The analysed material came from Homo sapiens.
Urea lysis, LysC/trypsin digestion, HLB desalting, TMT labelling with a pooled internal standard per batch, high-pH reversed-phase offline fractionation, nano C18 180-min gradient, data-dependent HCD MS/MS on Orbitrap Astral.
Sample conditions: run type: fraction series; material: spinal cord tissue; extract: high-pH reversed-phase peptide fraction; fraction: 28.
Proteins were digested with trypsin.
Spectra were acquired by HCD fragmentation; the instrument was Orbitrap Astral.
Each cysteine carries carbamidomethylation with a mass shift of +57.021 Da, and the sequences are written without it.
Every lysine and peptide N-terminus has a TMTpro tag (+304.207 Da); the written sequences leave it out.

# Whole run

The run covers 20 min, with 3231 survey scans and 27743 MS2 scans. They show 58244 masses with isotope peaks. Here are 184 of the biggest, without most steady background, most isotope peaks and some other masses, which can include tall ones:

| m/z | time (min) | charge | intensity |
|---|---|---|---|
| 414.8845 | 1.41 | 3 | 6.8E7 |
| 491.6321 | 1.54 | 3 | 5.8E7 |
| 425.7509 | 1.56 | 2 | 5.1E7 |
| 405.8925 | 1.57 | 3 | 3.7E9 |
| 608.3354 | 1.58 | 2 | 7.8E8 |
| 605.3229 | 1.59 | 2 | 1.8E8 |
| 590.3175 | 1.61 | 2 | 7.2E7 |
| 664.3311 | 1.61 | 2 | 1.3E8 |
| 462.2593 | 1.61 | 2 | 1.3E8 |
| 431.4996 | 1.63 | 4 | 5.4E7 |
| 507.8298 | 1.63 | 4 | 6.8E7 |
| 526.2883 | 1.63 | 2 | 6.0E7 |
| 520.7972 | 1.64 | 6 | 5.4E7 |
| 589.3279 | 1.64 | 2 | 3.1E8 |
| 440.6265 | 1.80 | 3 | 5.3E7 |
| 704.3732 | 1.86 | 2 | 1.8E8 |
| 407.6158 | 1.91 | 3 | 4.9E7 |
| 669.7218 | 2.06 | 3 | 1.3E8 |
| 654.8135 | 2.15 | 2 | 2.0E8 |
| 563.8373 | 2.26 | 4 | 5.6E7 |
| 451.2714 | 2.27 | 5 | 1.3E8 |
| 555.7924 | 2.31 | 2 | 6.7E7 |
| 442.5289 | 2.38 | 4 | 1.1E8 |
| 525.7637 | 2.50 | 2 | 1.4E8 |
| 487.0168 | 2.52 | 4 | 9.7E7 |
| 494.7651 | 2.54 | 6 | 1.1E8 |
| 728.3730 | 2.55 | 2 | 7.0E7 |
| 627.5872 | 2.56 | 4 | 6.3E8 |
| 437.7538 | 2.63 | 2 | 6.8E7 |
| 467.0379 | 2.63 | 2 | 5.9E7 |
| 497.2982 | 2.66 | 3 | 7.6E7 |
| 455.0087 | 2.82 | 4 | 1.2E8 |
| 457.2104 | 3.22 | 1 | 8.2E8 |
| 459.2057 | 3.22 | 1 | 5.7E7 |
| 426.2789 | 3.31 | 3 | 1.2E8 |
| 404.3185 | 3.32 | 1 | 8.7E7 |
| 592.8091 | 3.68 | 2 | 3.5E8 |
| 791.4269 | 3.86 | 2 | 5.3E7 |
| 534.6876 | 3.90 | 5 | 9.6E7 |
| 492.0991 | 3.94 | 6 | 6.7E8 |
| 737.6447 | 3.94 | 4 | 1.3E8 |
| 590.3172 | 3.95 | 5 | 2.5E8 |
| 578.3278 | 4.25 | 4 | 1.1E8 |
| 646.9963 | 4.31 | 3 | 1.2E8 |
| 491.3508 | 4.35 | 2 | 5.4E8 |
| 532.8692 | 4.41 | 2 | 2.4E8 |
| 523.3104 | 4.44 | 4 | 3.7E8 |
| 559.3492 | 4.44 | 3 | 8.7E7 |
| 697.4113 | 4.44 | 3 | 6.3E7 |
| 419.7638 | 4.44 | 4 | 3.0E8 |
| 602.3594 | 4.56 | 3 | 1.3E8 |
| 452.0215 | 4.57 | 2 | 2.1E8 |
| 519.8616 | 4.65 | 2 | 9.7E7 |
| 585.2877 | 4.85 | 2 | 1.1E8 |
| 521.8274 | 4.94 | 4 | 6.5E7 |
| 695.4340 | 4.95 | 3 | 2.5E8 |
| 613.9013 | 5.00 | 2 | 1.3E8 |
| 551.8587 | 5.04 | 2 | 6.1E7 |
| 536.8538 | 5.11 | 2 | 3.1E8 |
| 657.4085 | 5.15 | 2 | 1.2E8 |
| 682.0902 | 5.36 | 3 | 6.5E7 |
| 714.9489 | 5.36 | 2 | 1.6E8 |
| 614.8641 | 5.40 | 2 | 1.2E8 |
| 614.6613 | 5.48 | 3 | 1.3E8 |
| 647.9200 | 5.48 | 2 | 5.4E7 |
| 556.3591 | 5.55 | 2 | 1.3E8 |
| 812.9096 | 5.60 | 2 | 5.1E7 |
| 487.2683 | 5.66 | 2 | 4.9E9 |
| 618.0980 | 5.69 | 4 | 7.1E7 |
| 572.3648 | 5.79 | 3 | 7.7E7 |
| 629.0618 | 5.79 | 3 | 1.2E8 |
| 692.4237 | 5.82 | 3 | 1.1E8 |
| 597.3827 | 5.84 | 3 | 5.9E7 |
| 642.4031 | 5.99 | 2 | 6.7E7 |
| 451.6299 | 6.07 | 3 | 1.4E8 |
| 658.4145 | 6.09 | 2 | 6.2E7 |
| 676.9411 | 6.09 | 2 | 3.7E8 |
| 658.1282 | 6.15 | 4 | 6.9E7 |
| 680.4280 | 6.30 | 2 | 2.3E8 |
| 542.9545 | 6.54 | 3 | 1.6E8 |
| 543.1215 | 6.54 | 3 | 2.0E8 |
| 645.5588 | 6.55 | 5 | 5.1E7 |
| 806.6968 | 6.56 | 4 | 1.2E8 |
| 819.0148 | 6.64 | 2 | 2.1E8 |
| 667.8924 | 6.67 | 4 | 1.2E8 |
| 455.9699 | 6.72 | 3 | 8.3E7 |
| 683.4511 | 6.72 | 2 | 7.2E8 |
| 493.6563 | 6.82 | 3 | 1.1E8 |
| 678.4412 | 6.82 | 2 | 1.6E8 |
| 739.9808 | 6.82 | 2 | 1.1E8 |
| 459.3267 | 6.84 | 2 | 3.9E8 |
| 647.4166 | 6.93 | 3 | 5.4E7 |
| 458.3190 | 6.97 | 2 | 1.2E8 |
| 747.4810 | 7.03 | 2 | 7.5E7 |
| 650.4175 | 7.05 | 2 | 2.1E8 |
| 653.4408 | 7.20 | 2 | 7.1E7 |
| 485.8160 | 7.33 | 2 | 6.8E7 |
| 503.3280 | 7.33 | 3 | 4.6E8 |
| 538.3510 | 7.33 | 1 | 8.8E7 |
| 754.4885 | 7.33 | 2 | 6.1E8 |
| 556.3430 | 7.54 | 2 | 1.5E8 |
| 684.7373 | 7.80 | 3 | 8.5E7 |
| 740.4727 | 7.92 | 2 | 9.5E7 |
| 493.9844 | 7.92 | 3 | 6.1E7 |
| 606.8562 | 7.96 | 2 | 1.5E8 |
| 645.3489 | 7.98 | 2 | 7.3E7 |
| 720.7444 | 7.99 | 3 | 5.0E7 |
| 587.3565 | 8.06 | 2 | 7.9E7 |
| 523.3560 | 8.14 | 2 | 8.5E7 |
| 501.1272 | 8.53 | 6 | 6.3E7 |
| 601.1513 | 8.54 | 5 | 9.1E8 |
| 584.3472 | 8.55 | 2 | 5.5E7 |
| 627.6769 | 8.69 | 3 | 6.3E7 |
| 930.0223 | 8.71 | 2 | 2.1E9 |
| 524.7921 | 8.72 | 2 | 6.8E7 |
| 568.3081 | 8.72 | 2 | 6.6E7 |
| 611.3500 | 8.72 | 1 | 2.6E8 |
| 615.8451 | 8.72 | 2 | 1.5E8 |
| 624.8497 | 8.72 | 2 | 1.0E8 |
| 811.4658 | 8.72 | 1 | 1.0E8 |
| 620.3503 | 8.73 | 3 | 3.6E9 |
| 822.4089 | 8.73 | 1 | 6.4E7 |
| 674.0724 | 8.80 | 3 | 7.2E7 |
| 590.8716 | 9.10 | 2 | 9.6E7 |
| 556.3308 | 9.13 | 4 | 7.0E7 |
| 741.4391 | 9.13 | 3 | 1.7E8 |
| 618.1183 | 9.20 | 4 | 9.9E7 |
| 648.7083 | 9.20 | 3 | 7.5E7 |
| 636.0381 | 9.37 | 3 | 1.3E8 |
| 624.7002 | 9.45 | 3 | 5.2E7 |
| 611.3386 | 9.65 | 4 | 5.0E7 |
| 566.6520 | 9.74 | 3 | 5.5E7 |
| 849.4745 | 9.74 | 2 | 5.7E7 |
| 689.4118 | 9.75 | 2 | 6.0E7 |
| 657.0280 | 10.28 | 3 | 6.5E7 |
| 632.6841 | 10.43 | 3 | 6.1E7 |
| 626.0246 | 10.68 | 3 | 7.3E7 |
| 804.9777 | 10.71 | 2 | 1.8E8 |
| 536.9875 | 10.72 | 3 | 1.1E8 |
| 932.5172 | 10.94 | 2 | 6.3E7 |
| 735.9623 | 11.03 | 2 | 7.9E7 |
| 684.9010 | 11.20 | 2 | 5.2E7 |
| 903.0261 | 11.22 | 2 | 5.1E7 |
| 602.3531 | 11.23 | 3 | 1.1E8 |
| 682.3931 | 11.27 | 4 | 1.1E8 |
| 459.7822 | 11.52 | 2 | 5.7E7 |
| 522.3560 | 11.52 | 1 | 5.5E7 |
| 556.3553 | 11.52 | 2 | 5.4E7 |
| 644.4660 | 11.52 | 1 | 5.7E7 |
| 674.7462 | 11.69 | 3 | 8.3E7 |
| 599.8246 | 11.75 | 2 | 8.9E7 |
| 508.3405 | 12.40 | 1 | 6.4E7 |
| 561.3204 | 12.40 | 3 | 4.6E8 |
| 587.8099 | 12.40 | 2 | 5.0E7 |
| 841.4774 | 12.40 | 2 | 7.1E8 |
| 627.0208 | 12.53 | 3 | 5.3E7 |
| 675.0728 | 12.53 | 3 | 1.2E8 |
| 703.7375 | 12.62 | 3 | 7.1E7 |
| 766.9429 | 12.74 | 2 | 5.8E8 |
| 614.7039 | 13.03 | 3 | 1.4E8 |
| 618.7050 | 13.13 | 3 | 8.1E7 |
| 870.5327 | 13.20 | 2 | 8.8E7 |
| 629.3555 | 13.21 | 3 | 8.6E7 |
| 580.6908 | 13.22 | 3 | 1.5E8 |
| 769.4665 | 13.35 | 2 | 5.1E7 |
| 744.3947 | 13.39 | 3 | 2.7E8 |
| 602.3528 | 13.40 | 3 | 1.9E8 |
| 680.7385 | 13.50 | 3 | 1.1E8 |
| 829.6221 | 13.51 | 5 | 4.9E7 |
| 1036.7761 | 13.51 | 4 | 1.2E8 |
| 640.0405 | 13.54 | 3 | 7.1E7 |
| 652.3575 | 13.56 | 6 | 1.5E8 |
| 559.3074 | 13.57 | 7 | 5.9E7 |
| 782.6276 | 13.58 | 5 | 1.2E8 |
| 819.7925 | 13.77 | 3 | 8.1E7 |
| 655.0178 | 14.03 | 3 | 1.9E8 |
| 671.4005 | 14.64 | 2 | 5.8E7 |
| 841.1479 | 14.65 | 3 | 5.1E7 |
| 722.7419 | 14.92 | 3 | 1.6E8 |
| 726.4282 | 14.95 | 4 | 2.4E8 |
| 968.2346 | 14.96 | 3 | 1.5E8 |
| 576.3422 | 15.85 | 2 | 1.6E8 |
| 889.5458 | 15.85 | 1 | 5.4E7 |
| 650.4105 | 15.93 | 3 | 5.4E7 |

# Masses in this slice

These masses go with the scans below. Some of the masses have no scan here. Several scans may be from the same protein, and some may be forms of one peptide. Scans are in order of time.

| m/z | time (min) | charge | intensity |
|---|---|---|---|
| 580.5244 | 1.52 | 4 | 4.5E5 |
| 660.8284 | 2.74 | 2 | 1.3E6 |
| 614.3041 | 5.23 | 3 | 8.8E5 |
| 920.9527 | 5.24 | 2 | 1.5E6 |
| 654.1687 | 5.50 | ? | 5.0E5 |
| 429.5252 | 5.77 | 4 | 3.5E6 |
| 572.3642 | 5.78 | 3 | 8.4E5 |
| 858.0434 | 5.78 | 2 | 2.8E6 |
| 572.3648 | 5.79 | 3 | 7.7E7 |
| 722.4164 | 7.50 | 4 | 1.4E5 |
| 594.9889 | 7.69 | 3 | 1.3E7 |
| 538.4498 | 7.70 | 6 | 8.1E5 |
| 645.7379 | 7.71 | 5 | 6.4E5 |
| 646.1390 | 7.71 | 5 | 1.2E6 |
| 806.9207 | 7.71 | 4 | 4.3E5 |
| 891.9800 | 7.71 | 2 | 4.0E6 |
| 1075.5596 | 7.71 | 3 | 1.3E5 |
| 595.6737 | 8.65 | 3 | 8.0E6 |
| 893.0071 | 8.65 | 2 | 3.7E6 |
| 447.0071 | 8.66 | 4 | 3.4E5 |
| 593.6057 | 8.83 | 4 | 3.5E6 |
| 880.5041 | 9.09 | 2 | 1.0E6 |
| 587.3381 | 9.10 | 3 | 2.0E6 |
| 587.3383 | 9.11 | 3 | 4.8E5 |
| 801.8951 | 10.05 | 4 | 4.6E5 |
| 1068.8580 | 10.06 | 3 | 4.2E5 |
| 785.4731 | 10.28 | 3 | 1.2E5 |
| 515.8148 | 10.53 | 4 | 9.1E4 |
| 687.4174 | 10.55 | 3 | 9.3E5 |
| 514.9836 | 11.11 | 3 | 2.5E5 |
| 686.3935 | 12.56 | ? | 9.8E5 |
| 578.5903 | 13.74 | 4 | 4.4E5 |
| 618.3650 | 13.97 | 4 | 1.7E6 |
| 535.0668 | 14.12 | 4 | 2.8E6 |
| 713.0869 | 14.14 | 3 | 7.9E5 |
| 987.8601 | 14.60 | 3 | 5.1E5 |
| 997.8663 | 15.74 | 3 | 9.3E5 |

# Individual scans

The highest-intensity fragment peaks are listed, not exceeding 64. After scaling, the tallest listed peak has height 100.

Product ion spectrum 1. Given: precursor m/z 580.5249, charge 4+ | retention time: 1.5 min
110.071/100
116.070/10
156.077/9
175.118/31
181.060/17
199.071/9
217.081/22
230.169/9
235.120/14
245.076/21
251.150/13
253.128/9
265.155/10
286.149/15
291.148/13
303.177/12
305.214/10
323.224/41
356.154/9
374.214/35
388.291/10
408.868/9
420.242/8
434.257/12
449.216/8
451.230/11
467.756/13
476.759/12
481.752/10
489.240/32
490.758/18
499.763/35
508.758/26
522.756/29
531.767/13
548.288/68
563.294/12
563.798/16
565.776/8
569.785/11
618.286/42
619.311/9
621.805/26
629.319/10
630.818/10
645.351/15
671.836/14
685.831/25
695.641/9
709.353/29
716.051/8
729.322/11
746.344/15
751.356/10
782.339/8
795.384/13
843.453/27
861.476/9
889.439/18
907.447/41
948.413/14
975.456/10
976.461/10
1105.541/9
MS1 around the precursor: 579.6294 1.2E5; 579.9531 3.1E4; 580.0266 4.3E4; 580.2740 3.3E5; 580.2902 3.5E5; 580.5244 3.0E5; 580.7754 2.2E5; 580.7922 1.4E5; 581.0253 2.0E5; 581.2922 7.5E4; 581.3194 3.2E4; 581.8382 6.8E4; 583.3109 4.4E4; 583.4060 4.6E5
Peptide candidates:
1. DENQSINHQMAQEDAQR at M+1 (prob. 99%)
Matched peaks:
175.118: y1
303.177: y2
374.214: y3
489.240: y4
618.286: y5
746.344: y6
948.413: y8
420.242: b1
1105.541: b7
621.805: b8^2+
685.831: b9^2+
751.356: b10^2+
286.149: y2-NH3
729.322: y6-NH3
110.071: imm H
305.214: whole tag

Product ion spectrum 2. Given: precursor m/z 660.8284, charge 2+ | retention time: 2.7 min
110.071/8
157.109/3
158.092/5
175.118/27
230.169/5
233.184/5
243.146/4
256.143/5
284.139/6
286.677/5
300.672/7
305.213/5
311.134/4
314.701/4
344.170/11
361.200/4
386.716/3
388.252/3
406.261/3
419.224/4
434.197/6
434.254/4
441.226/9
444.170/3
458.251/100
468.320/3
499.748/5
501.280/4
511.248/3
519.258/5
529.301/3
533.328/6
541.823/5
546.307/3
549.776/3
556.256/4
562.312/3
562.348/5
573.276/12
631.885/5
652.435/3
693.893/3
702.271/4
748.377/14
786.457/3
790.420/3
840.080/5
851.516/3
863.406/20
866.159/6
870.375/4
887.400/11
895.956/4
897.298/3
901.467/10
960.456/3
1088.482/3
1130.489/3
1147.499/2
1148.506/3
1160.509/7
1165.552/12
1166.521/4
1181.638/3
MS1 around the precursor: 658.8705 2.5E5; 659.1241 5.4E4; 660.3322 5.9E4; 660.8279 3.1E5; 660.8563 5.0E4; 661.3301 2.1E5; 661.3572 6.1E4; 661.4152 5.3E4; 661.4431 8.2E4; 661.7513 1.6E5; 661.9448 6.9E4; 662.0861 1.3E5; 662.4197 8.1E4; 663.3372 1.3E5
Peptide candidates:
1. EGAADDPWR (prob. 99%)
Matched peaks:
175.118: y1
361.200: y2
458.251: y3
573.276: y4
887.400: y8
434.254: b1
562.312: b3
748.377: b5
863.406: b6
960.456: b7
157.109: y1-H2O
158.092: y1-NH3
344.170: y2-NH3
441.226: y3-NH3
556.256: y4-NH3
870.375: y8-NH3
406.261: a1
256.143: internal PW-CO
284.139: internal PW
305.213: whole tag

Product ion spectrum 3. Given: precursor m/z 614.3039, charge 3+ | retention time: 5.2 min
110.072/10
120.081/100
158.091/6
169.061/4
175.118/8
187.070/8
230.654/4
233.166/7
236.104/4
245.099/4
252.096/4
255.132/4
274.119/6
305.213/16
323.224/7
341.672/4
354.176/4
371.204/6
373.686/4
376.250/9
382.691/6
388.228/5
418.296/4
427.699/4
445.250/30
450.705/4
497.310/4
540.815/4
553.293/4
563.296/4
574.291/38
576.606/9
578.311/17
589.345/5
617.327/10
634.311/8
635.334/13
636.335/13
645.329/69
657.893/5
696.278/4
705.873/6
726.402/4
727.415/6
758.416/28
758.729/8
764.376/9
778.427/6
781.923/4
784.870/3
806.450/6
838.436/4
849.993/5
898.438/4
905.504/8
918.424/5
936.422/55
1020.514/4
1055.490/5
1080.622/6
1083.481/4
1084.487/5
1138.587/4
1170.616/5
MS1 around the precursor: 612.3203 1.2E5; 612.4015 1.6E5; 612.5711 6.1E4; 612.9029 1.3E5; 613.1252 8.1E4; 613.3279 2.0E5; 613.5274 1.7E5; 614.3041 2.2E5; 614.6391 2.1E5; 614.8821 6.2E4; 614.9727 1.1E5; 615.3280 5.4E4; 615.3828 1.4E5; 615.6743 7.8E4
Peptide candidates:
1. ADSGEGDFLAEGGGVR (prob. 99%)
Matched peaks:
175.118: y1
388.228: y4
445.250: y5
574.291: y6
645.329: y7
758.416: y8
1020.514: y10
376.250: b1
578.311: b3
635.334: b4
764.376: b5
936.422: b7
1083.481: b8
158.091: y1-NH3
371.204: y4-NH3
617.327: b4-H2O
918.424: b7-H2O
1055.490: a8
169.061: internal GE-H2O
187.070: internal GE
120.081: imm F
305.213: whole tag
1084.487: b8 isotope

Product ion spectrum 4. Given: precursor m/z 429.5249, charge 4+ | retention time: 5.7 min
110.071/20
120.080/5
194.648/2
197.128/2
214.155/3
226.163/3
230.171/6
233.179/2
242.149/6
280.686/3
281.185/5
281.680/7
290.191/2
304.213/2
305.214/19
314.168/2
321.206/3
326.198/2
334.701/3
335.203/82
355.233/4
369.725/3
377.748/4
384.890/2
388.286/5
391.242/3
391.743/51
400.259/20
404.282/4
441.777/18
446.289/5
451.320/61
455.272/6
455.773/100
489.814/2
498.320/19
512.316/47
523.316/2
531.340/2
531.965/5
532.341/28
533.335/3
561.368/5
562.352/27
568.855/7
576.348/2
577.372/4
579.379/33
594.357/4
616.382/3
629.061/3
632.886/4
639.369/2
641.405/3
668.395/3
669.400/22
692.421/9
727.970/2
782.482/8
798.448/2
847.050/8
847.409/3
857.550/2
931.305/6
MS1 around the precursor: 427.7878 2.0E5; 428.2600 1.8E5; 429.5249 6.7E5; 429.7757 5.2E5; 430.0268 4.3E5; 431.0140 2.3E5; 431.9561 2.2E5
Peptide candidates:
1. VQHIQLLQK (prob. 99%)
Matched peaks:
451.320: y1
226.163: y1^2+
579.379: y2
290.191: y2^2+
404.282: b1
532.341: b2
669.400: b3
335.203: b3^2+
782.482: b4
391.743: b4^2+
455.773: b5^2+
512.316: b6^2+
568.855: b7^2+
632.886: b8^2+
561.368: y2-H2O
562.352: y2-NH3
281.680: y2-NH3^2+
326.198: b3-H2O^2+
641.405: a3
214.155: internal IQ-CO
242.149: internal IQ
355.233: internal IQL
110.071: imm H
305.214: whole tag

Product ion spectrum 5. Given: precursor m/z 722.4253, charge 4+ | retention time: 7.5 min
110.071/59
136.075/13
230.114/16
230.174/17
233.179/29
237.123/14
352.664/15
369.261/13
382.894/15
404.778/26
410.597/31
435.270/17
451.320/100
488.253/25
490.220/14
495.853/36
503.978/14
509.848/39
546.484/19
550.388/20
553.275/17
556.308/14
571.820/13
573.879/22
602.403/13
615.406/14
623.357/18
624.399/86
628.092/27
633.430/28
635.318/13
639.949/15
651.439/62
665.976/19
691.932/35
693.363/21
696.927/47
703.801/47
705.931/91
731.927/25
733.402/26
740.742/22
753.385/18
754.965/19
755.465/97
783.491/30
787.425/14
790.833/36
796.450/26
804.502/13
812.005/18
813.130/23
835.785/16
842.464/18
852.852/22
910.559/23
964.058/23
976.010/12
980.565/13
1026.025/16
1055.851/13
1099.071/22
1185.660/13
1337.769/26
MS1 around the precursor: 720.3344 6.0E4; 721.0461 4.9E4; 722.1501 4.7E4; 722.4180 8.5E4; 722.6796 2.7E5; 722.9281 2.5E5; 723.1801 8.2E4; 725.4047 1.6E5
Peptide candidates:
1. KAPIQTYVLGANNQETVK (prob. 99%)
Matched peaks:
451.320: y1
550.388: y2
651.439: y3
369.261: b1^2+
404.778: b2^2+
509.848: b4^2+
573.879: b5^2+
624.399: b6^2+
705.931: b7^2+
755.465: b8^2+
812.005: b9^2+
633.430: y3-H2O
615.406: b6-H2O^2+
696.927: b7-H2O^2+
136.075: imm Y

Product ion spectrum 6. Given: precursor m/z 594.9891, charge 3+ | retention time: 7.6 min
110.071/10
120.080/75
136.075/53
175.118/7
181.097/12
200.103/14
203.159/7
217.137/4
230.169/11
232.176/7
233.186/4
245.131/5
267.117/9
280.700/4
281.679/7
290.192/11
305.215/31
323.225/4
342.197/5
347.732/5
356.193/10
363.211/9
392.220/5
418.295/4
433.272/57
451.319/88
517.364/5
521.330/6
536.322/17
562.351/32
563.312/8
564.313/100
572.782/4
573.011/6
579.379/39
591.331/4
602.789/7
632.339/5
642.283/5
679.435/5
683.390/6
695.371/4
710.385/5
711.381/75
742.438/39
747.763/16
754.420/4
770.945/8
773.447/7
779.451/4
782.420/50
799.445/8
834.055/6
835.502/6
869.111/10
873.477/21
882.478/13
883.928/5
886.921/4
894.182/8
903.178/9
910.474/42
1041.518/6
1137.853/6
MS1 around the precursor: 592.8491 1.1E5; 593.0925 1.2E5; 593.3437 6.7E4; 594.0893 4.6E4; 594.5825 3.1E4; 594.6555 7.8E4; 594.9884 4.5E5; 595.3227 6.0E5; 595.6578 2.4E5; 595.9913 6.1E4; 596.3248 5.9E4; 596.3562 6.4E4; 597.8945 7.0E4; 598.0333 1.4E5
Peptide candidates:
1. QMFAQMYQK (prob. 99%)
Matched peaks:
451.319: y1
579.379: y2
290.192: y2^2+
742.438: y3
873.477: y4
433.272: b1
564.313: b2
711.381: b3
782.420: b4
910.474: b5
1041.518: b6
562.351: y2-NH3
281.679: y2-NH3^2+
363.211: y3-NH3^2+
536.322: a2
683.390: a3
754.420: a4
882.478: a5
200.103: internal AQ
120.080: imm F
136.075: imm Y
305.215: whole tag

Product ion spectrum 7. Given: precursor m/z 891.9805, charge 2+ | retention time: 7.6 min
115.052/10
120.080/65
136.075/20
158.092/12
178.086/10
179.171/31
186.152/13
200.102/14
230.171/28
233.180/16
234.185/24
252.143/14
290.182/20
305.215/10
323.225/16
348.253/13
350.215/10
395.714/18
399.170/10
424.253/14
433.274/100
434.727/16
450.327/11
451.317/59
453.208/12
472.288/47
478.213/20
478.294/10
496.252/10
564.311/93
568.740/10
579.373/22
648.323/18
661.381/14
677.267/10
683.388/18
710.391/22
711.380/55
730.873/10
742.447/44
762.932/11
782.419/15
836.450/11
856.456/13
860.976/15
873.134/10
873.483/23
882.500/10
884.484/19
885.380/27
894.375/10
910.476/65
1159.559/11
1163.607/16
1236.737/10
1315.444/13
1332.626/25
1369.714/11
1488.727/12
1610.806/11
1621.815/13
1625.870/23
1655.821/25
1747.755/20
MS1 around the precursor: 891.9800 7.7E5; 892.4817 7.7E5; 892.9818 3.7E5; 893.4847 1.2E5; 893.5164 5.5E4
The same neutral mass as scan 6, in a different charge state and at about the same time. Recurring here: that scan's b2, b3, b4, b5, y1, y2, y3 and y4.
Peptide candidates:
1. QMFAQMYQK (prob. 99%)
Matched peaks:
451.317: y1
579.373: y2
742.447: y3
873.483: y4
433.274: b1
564.311: b2
711.380: b3
782.419: b4
910.476: b5
1332.626: b8
856.456: y4-NH3
683.388: a3
200.102: internal AQ
478.213: internal MFAQ
120.080: imm F
136.075: imm Y
305.215: whole tag

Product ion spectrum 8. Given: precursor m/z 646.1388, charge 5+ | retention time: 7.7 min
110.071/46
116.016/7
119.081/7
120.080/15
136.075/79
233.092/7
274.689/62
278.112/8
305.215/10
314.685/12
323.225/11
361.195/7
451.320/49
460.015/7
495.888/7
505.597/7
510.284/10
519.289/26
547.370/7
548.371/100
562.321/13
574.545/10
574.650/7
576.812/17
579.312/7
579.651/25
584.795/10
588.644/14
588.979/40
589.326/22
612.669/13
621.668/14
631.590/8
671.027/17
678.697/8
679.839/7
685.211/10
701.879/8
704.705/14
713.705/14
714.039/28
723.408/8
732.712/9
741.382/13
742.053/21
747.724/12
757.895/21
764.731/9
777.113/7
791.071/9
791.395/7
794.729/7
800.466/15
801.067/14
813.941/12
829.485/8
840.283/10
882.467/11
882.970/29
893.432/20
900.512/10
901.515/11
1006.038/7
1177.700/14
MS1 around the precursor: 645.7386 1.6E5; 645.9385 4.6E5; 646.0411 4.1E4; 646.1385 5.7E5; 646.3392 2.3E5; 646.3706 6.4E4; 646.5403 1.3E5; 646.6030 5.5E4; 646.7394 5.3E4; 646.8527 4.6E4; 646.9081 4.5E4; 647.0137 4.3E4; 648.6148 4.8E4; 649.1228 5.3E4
Peptide candidates:
1. VFTFTHNPHQLHVFETCYNPK at M+2 (prob. 65%)
Matched peaks:
451.320: y1
548.371: y2
274.689: y2^2+
900.512: b5
519.289: b6^2+
813.941: b11^2+
882.467: b12^2+
588.644: b12^3+
621.668: b13^3+
713.705: b15^3+
510.284: b6-H2O^2+
278.112: internal YN
110.071: imm H
120.080: imm F
136.075: imm Y
305.215: whole tag
588.979: b12^3+ isotope
714.039: b15^3+ isotope
882.970: b12^2+ isotope
901.515: b5 isotope

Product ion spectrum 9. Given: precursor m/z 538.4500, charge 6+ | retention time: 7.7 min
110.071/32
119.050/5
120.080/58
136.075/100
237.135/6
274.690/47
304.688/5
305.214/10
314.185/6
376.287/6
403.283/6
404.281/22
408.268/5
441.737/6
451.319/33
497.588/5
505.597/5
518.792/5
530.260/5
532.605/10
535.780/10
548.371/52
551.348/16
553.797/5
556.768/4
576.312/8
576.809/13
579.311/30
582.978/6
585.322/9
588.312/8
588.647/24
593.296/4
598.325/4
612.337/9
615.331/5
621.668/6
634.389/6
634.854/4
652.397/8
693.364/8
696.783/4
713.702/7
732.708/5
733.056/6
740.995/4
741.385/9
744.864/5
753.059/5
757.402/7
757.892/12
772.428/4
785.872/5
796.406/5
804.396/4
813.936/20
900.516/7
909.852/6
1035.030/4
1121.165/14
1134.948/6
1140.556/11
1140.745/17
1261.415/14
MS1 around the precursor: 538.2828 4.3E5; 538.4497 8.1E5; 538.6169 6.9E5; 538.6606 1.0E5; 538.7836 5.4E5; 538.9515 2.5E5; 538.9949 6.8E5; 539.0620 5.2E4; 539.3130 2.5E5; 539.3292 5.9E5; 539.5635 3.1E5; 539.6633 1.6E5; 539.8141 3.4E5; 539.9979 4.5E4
Peptide candidates:
1. VFTFTHNPHQLHVFETCYNPK at M+1 (prob. 98%)
Matched peaks:
451.319: y1
548.371: y2
274.690: y2^2+
404.281: b1
551.348: b2
652.397: b3
900.516: b5
576.312: b7^2+
693.364: b9^2+
757.402: b10^2+
813.936: b11^2+
588.647: b12^3+
621.668: b13^3+
713.702: b15^3+
634.389: b3-H2O
376.287: a1
237.135: internal HV
110.071: imm H
120.080: imm F
136.075: imm Y
305.214: whole tag
576.809: b7^2+ isotope

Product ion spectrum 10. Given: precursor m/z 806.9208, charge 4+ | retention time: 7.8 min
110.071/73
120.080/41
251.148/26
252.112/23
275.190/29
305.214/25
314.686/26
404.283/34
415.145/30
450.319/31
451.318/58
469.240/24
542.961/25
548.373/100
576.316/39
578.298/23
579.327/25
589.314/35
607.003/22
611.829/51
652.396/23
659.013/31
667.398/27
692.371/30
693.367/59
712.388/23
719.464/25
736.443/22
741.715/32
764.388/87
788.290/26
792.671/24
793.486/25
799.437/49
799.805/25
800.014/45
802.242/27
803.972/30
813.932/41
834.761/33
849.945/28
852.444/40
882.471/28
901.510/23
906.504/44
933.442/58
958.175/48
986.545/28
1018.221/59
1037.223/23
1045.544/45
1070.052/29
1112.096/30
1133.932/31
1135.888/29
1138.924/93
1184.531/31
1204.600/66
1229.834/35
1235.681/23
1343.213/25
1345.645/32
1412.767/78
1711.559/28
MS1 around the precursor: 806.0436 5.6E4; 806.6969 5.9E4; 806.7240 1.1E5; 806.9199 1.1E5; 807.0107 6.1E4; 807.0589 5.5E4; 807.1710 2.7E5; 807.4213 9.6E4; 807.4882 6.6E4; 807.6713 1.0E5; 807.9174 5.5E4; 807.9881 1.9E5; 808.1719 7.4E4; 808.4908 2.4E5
Peptide candidates:
1. VFTFTHNPHQLHVFETCYNPK (prob. 90%)
Matched peaks:
451.318: y1
548.373: y2
404.283: b1
652.396: b3
576.316: b7^2+
693.367: b9^2+
813.932: b11^2+
542.961: b11^3+
882.471: b12^2+
1070.052: b15^2+
1345.645: y8-NH3
1204.600: y17-H2O^2+
712.388: internal PHQLHV
110.071: imm H
120.080: imm F
305.214: whole tag

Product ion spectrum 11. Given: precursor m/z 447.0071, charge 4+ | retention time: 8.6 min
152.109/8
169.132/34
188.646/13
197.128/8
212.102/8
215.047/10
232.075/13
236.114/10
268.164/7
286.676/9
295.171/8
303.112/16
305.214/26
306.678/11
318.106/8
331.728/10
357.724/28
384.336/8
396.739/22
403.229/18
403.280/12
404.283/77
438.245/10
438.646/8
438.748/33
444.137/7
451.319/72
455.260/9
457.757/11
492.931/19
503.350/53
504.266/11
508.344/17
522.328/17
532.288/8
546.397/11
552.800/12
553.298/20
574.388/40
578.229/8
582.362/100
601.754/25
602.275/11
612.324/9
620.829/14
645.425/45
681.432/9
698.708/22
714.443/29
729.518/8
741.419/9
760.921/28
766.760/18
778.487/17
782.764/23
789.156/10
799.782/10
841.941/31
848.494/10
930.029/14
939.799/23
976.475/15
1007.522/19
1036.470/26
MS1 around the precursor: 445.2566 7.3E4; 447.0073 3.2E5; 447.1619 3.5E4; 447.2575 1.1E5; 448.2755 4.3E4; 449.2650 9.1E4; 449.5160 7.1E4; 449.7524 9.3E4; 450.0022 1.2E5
Peptide candidates:
1. VVAACAMPVMK (prob. 99%)
Matched peaks:
451.319: y1
582.362: y2
681.432: y3
778.487: y4
455.260: y5^2+
404.283: b1
503.350: b2
574.388: b3
645.425: b4
1007.522: b7
546.397: a3
303.112: internal AAC
305.214: whole tag

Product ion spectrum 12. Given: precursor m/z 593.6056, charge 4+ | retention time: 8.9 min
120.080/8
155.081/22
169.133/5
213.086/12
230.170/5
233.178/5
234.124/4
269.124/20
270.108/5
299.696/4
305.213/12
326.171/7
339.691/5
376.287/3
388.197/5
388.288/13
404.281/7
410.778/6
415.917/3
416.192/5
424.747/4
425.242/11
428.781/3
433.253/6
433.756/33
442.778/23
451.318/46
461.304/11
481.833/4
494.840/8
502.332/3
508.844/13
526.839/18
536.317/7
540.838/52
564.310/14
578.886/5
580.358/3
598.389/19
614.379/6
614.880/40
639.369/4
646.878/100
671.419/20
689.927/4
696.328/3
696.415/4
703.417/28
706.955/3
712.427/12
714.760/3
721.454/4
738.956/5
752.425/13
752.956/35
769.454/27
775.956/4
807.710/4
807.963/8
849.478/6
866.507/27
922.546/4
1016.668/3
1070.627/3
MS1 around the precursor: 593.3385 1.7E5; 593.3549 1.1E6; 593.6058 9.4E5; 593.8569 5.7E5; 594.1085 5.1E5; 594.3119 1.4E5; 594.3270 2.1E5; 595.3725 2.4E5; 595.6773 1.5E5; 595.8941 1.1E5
Peptide candidates:
1. M[Oxidation]KPVPDLVPGNFK at M+1 (prob. 99%)
Matched peaks:
451.318: y1
598.389: y2
299.696: y2^2+
712.427: y3
769.454: y4
866.507: y5
433.756: y5^2+
442.778: b2^2+
540.838: b4^2+
646.878: b6^2+
703.417: b7^2+
752.956: b8^2+
752.425: y4-NH3
849.478: y5-NH3
425.242: y5-NH3^2+
1016.668: b4-CH4SO
580.358: b5-H2O^2+
155.081: internal PG
213.086: internal PD
269.124: internal PGN
326.171: internal PDL
416.192: internal PGNF
120.080: imm F
305.213: whole tag

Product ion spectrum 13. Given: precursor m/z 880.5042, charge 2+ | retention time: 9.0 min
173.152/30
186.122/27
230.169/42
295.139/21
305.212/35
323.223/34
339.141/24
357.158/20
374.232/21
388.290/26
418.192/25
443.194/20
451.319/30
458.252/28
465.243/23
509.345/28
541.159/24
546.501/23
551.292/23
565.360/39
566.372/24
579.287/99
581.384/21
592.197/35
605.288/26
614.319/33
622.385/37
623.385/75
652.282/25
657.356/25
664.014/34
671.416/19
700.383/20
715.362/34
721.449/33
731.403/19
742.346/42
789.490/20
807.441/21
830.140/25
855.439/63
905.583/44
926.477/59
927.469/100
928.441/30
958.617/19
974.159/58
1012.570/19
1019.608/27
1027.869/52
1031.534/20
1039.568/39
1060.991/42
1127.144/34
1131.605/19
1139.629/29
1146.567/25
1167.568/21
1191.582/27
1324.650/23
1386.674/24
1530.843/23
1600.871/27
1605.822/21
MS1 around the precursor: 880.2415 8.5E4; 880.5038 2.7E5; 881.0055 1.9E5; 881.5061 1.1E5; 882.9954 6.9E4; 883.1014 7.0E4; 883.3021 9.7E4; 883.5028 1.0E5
Peptide candidates:
1. CNYLALVGGGK (prob. 99%)
Matched peaks:
451.319: y1
565.360: y3
622.385: y4
721.449: y5
905.583: y7
465.243: b1
579.287: b2
742.346: b3
855.439: b4
926.477: b5
1039.568: b6
551.292: a2
305.212: whole tag

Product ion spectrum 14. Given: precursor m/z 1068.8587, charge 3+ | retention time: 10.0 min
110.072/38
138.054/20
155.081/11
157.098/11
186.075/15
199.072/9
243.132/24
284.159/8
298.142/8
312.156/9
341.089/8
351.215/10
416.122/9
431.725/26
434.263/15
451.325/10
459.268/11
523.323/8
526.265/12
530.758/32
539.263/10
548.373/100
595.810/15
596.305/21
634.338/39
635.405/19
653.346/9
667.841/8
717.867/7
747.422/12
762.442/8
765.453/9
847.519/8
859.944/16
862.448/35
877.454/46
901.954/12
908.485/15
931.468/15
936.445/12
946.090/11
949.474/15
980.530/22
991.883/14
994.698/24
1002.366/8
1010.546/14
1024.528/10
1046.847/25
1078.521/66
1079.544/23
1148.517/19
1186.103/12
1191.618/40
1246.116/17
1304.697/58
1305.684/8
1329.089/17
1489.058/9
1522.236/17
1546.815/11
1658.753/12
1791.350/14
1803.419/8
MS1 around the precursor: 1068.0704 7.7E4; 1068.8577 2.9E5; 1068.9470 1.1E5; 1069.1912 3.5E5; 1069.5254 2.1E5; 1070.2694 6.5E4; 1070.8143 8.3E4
Peptide candidates:
1. EAELDSELIIESCDASSASEESPK (prob. 99%)
Matched peaks:
451.325: y1
548.373: y2
635.405: y3
980.530: y6
1658.753: y13
434.263: b1
634.338: b3
747.422: b4
862.448: b5
949.474: b6
1078.521: b7
1191.618: b8
1304.697: b9
1546.815: b11
931.468: b6-H2O

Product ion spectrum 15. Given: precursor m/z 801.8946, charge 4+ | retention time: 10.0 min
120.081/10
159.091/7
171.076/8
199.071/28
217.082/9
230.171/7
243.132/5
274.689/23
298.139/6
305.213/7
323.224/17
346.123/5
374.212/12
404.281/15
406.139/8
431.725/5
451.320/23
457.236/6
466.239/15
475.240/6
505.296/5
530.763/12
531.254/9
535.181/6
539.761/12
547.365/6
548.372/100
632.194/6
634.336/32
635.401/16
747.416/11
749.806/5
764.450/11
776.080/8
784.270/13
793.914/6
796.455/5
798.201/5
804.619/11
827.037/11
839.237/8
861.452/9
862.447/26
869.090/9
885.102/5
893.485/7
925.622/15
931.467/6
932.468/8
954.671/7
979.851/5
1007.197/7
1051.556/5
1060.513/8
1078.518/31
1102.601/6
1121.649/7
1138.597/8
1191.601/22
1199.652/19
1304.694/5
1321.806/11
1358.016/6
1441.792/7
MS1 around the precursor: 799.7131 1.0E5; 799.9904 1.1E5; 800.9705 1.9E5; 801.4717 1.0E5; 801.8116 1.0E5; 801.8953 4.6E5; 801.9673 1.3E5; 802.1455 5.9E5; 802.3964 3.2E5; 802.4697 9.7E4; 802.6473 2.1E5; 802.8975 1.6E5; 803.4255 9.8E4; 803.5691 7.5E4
Same neutral mass as scan 14, at another charge and at about the same time. Shared peaks include scan 14's b4, b5, b7, b8, b9, y1, y2 and y3.
Peptide candidates:
1. EAELDSELIIESCDASSASEESPK (prob. 99%)
Matched peaks:
451.320: y1
548.372: y2
274.689: y2^2+
635.401: y3
764.450: y4
893.485: y5
1051.556: y7
1138.597: y8
505.296: b2
634.336: b3
747.416: b4
862.447: b5
1078.518: b7
1191.601: b8
1304.694: b9
374.212: y4-NH3^2+
931.467: b6-H2O
1060.513: b7-H2O
199.071: internal SE-H2O
217.082: internal SE
243.132: internal EL
346.123: internal SEE
305.213: whole tag

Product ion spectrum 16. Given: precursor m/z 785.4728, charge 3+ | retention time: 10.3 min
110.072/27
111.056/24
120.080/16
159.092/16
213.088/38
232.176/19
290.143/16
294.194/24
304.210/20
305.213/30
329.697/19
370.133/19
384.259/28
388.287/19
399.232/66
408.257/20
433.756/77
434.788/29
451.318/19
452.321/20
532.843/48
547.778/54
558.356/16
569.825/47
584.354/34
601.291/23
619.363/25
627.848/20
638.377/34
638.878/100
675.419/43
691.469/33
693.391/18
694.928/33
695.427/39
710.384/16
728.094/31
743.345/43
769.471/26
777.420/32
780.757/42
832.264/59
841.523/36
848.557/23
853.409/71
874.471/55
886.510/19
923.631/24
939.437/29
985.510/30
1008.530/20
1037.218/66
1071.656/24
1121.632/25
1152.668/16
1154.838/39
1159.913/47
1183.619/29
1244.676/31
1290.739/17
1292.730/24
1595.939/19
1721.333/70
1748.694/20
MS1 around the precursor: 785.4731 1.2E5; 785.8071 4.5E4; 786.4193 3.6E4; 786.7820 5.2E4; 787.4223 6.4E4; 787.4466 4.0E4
Peptide candidates:
1. MKPVPDLVPGNFK (prob. 98%)
Matched peaks:
451.318: y1
433.756: y5^2+
1290.739: y9
434.788: b2^2+
532.843: b4^2+
638.878: b6^2+
695.427: b7^2+
408.257: a1
120.080: imm F
305.213: whole tag

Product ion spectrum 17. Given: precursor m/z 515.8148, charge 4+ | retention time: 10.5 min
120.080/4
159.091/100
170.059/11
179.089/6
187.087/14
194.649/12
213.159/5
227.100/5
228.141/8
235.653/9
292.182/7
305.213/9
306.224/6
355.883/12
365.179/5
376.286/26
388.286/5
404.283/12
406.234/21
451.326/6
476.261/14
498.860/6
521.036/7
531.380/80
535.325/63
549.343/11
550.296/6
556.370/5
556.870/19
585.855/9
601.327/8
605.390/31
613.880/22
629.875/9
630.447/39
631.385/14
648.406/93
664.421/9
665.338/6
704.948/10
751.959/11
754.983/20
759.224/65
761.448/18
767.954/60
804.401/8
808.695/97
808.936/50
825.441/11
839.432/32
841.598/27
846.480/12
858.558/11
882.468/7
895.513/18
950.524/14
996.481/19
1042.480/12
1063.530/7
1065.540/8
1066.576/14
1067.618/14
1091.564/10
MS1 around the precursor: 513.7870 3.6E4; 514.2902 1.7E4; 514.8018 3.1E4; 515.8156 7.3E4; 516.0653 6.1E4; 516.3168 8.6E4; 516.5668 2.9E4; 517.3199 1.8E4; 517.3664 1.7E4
Peptide candidates:
1. VMIWDDLKK (prob. 99%)
Matched peaks:
451.326: y1
498.860: y3^2+
556.370: y4^2+
613.880: y5^2+
404.283: b1
535.325: b2
648.406: b3
376.286: a1
159.091: imm W
305.213: whole tag

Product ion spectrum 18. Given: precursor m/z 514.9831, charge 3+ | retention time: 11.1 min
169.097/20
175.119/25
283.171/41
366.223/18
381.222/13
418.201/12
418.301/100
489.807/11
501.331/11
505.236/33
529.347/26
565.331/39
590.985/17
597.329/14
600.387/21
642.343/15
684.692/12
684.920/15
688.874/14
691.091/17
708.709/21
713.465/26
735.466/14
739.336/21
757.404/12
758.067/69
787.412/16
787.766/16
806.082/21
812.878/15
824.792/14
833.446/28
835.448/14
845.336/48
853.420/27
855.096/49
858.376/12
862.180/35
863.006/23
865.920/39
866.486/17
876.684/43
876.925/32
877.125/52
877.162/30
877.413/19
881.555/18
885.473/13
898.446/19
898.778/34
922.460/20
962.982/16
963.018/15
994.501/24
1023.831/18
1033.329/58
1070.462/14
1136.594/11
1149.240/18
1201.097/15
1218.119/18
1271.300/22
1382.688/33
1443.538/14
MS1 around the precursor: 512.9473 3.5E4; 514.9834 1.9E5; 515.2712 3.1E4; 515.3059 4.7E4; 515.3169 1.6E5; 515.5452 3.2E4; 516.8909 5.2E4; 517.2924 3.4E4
Peptide candidates:
1. IM[Oxidation]PPALALQLR (prob. 99%)
Matched peaks:
175.119: y1
529.347: y4
600.387: y5
713.465: y6
881.555: y8
489.807: y9^2+
418.301: b1
565.331: b2

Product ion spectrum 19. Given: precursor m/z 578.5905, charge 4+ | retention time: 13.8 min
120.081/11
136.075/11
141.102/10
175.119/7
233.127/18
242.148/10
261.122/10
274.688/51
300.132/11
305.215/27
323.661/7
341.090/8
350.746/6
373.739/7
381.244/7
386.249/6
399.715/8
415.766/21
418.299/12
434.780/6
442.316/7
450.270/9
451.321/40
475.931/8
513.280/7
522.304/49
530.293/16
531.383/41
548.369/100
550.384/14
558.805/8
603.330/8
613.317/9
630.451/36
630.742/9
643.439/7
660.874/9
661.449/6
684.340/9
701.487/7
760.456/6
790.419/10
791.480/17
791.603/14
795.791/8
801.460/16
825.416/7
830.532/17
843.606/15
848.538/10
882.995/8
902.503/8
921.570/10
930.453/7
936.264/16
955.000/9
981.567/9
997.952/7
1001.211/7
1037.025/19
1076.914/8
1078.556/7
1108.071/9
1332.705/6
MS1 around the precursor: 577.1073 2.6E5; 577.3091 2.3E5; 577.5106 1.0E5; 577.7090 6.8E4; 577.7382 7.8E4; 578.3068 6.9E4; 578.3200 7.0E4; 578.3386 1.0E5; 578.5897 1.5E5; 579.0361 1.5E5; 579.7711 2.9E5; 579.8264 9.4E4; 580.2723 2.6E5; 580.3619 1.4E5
Peptide candidates:
1. LLVAESCGALAPYLPK at M+1 (prob. 99%)
Matched peaks:
451.321: y1
548.369: y2
274.688: y2^2+
661.449: y3
921.570: y5
418.299: b1
531.383: b2
630.451: b3
701.487: b4
830.532: b5
242.148: internal GAL
136.075: imm Y
305.215: whole tag

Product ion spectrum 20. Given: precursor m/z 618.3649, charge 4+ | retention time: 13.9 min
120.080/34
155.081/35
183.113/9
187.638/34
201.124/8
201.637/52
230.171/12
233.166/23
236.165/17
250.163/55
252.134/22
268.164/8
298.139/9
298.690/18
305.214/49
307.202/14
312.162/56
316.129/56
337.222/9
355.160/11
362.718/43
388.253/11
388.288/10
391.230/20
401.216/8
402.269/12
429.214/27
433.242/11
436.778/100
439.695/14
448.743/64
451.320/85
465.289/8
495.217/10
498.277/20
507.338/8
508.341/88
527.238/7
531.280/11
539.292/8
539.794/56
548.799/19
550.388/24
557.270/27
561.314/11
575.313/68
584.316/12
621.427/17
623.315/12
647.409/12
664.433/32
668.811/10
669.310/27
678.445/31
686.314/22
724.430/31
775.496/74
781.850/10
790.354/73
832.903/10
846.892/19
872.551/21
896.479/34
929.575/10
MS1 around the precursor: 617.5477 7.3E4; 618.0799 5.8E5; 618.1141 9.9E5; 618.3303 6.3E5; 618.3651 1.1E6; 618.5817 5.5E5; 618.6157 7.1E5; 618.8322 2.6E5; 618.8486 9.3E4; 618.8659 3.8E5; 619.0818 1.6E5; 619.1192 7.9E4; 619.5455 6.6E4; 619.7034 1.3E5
Peptide candidates:
1. PPPQGDVTALFLGPPGLGK at M+1 (prob. 99%)
Matched peaks:
451.320: y1
508.341: y2
621.427: y3
678.445: y4
775.496: y5
388.253: y5^2+
872.551: y6
436.778: y6^2+
929.575: y7
465.289: y7^2+
402.269: b1
724.430: b4
896.479: b6
252.134: internal GPP
268.164: internal LGP
433.242: internal TALF
495.217: internal PPQGD
120.080: imm F
305.214: whole tag

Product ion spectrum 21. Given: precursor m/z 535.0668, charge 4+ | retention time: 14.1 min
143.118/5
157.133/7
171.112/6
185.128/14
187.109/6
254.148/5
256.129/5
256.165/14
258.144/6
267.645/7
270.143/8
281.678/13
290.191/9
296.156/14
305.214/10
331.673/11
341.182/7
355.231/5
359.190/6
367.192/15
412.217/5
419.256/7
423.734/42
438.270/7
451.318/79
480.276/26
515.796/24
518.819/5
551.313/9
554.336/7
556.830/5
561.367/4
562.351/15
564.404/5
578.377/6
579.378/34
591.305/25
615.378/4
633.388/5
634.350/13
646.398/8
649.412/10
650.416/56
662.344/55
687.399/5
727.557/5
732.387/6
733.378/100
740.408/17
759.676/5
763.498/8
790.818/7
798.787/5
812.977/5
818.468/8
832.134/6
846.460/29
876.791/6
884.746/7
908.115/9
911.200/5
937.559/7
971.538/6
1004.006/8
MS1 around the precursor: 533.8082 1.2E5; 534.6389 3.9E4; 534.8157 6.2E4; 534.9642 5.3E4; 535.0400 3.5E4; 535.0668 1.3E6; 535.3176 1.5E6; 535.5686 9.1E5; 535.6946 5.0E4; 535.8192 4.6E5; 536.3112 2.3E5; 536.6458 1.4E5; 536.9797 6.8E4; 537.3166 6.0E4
Peptide candidates:
1. NDGAAILAAVSSIAQK (prob. 99%)
Matched peaks:
451.318: y1
579.378: y2
290.191: y2^2+
650.416: y3
763.498: y4
937.559: y6
518.819: y7^2+
554.336: y8^2+
646.398: y10^2+
419.256: b1
591.305: b3
662.344: b4
733.378: b5
846.460: b6
561.367: y2-H2O
562.351: y2-NH3
281.678: y2-NH3^2+
633.388: y3-NH3
634.350: a4
818.468: a6
143.118: internal AV-CO
157.133: internal AI-CO
171.112: internal AV
185.128: internal AI
187.109: internal VS
256.165: internal AAI
258.144: internal AVS
355.231: internal LAAV
359.190: internal SSIA
305.214: whole tag

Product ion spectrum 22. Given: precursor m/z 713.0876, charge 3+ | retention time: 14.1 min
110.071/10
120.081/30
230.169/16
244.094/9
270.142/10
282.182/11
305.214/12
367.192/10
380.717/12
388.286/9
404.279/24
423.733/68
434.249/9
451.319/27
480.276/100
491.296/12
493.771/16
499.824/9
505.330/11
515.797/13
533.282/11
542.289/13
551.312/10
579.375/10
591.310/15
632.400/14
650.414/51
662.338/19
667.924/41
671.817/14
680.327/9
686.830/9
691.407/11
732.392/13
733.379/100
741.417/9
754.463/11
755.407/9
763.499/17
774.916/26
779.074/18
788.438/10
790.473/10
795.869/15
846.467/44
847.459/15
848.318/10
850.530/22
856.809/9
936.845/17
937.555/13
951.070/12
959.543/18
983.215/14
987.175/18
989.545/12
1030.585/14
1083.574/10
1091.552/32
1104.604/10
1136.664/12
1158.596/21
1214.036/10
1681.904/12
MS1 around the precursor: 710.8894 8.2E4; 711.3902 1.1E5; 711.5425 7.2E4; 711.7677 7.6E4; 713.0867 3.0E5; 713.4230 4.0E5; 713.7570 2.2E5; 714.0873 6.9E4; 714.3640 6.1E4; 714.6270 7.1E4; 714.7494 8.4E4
The same neutral mass as scan 21, at another charge and at about the same time. Shared peaks include that scan's b4, b5, b6, y1, y2, y3, y4 and y6.
Peptide candidates:
1. NDGAAILAAVSSIAQK (prob. 99%)
Matched peaks:
451.319: y1
579.375: y2
650.414: y3
763.499: y4
850.530: y5
937.555: y6
591.310: b3
662.338: b4
733.379: b5
846.467: b6
959.543: b7
1030.585: b8
632.400: y3-H2O
244.094: internal DGA
305.214: whole tag

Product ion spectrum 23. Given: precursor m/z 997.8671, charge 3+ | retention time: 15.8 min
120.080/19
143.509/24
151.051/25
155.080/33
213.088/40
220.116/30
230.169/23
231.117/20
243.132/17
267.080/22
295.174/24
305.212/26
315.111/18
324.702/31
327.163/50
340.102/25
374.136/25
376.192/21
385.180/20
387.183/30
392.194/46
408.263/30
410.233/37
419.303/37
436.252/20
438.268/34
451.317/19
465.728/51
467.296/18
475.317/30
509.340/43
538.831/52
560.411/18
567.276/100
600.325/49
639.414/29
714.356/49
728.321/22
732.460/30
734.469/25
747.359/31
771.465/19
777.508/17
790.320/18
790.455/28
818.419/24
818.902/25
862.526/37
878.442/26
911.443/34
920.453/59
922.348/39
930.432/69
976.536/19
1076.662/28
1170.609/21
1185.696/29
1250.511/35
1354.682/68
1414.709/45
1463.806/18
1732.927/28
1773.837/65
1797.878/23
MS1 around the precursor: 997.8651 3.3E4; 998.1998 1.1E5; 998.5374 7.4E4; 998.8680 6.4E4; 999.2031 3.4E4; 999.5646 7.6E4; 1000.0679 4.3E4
Peptide candidates:
1. MFMSELSGNIIDICPVGALTSK (prob. 60%)
Matched peaks:
451.317: y1
1076.662: y8
538.831: y8^2+
436.252: b1
714.356: b3
930.432: b5
1414.709: b10
734.469: y4-H2O
862.526: y6-H2O
408.263: a1
120.080: imm F
305.212: whole tag

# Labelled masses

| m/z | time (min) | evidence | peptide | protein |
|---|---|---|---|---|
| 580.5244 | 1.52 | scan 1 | DENQSINHQMAQEDAQR at M+1 | ANXA7 |
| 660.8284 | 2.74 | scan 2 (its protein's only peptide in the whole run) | EGAADDPWR | LILRB1 (rests on one peptide) |
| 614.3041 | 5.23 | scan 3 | ADSGEGDFLAEGGGVR | FGA |
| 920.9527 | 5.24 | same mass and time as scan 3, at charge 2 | ADSGEGDFLAEGGGVR | FGA |
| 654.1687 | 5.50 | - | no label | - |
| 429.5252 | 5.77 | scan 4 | VQHIQLLQK | FGA |
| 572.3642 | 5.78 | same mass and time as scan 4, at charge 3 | VQHIQLLQK | FGA |
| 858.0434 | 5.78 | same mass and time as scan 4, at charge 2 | VQHIQLLQK | FGA |
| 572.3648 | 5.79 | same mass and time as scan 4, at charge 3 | VQHIQLLQK | FGA |
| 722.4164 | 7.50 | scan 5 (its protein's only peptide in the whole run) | KAPIQTYVLGANNQETVK | CWF19L1 (rests on one peptide) |
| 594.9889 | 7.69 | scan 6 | QMFAQMYQK | ANXA7 |
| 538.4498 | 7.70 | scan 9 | VFTFTHNPHQLHVFETCYNPK at M+1 | WDR45B |
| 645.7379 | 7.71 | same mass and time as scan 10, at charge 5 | VFTFTHNPHQLHVFETCYNPK | WDR45B |
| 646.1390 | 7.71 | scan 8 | VFTFTHNPHQLHVFETCYNPK at M+2 (uncertain) | WDR45B, if the peptide is right |
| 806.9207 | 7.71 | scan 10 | VFTFTHNPHQLHVFETCYNPK | WDR45B |
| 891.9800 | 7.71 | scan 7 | QMFAQMYQK | ANXA7 |
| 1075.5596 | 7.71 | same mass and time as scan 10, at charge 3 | VFTFTHNPHQLHVFETCYNPK | WDR45B |
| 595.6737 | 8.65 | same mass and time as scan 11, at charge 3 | VVAACAMPVMK | NDUFS1 |
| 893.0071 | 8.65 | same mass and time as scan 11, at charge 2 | VVAACAMPVMK | NDUFS1 |
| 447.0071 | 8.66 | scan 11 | VVAACAMPVMK | NDUFS1 |
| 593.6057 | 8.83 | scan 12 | M[Oxidation]KPVPDLVPGNFK at M+1 | FGA |
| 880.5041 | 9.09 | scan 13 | CNYLALVGGGK | WDR45B |
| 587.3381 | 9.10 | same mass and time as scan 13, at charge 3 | CNYLALVGGGK | WDR45B |
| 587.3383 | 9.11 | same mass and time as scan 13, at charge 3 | CNYLALVGGGK | WDR45B |
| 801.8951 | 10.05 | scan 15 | EAELDSELIIESCDASSASEESPK | RTN1 |
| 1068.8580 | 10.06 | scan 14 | EAELDSELIIESCDASSASEESPK | RTN1 |
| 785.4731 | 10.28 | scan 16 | MKPVPDLVPGNFK | FGA |
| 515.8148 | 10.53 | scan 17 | VMIWDDLKK | WDR45B |
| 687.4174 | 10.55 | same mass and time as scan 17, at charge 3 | VMIWDDLKK | WDR45B |
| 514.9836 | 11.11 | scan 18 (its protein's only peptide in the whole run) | IM[Oxidation]PPALALQLR | SRPX (rests on one peptide) |
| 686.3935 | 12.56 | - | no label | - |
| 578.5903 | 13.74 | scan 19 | LLVAESCGALAPYLPK at M+1 | RELCH |
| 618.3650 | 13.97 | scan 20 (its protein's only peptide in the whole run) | PPPQGDVTALFLGPPGLGK at M+1 | IRGQ (rests on one peptide) |
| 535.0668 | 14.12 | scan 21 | NDGAAILAAVSSIAQK | NDUFS1 |
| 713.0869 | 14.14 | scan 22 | NDGAAILAAVSSIAQK | NDUFS1 |
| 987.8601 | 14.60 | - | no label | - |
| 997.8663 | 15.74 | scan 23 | MFMSELSGNIIDICPVGALTSK (uncertain) | NDUFS1, if the peptide is right |

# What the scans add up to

- Scans 1, 6 and 7: 2 peptides of Annexin A7 (ANXA7, P20073). These scans cover residues 332-348 and 456-464 of its 488 residues.
- Scans 3, 4, 12 and 16: 3 peptides of Fibrinogen alpha chain (FGA, P02671). These scans cover residues 20-35, 149-157 and 226-238 of its 866 residues.
- Scans 9, 10, 13 and 17: 3 peptides of WD repeat domain phosphoinositide-interacting protein 3 (WDR45B, Q5MNZ6). These scans cover residues 63-73, 82-90 and 122-142 of its 344 residues. Scan 8 may belong here too.
- Scans 11, 21 and 22: 2 peptides of NADH-ubiquinone oxidoreductase 75 kDa subunit, mitochondrial (NDUFS1, P28331). These scans cover residues 88-98 and 484-499 of its 727 residues. Scan 23 may belong here too.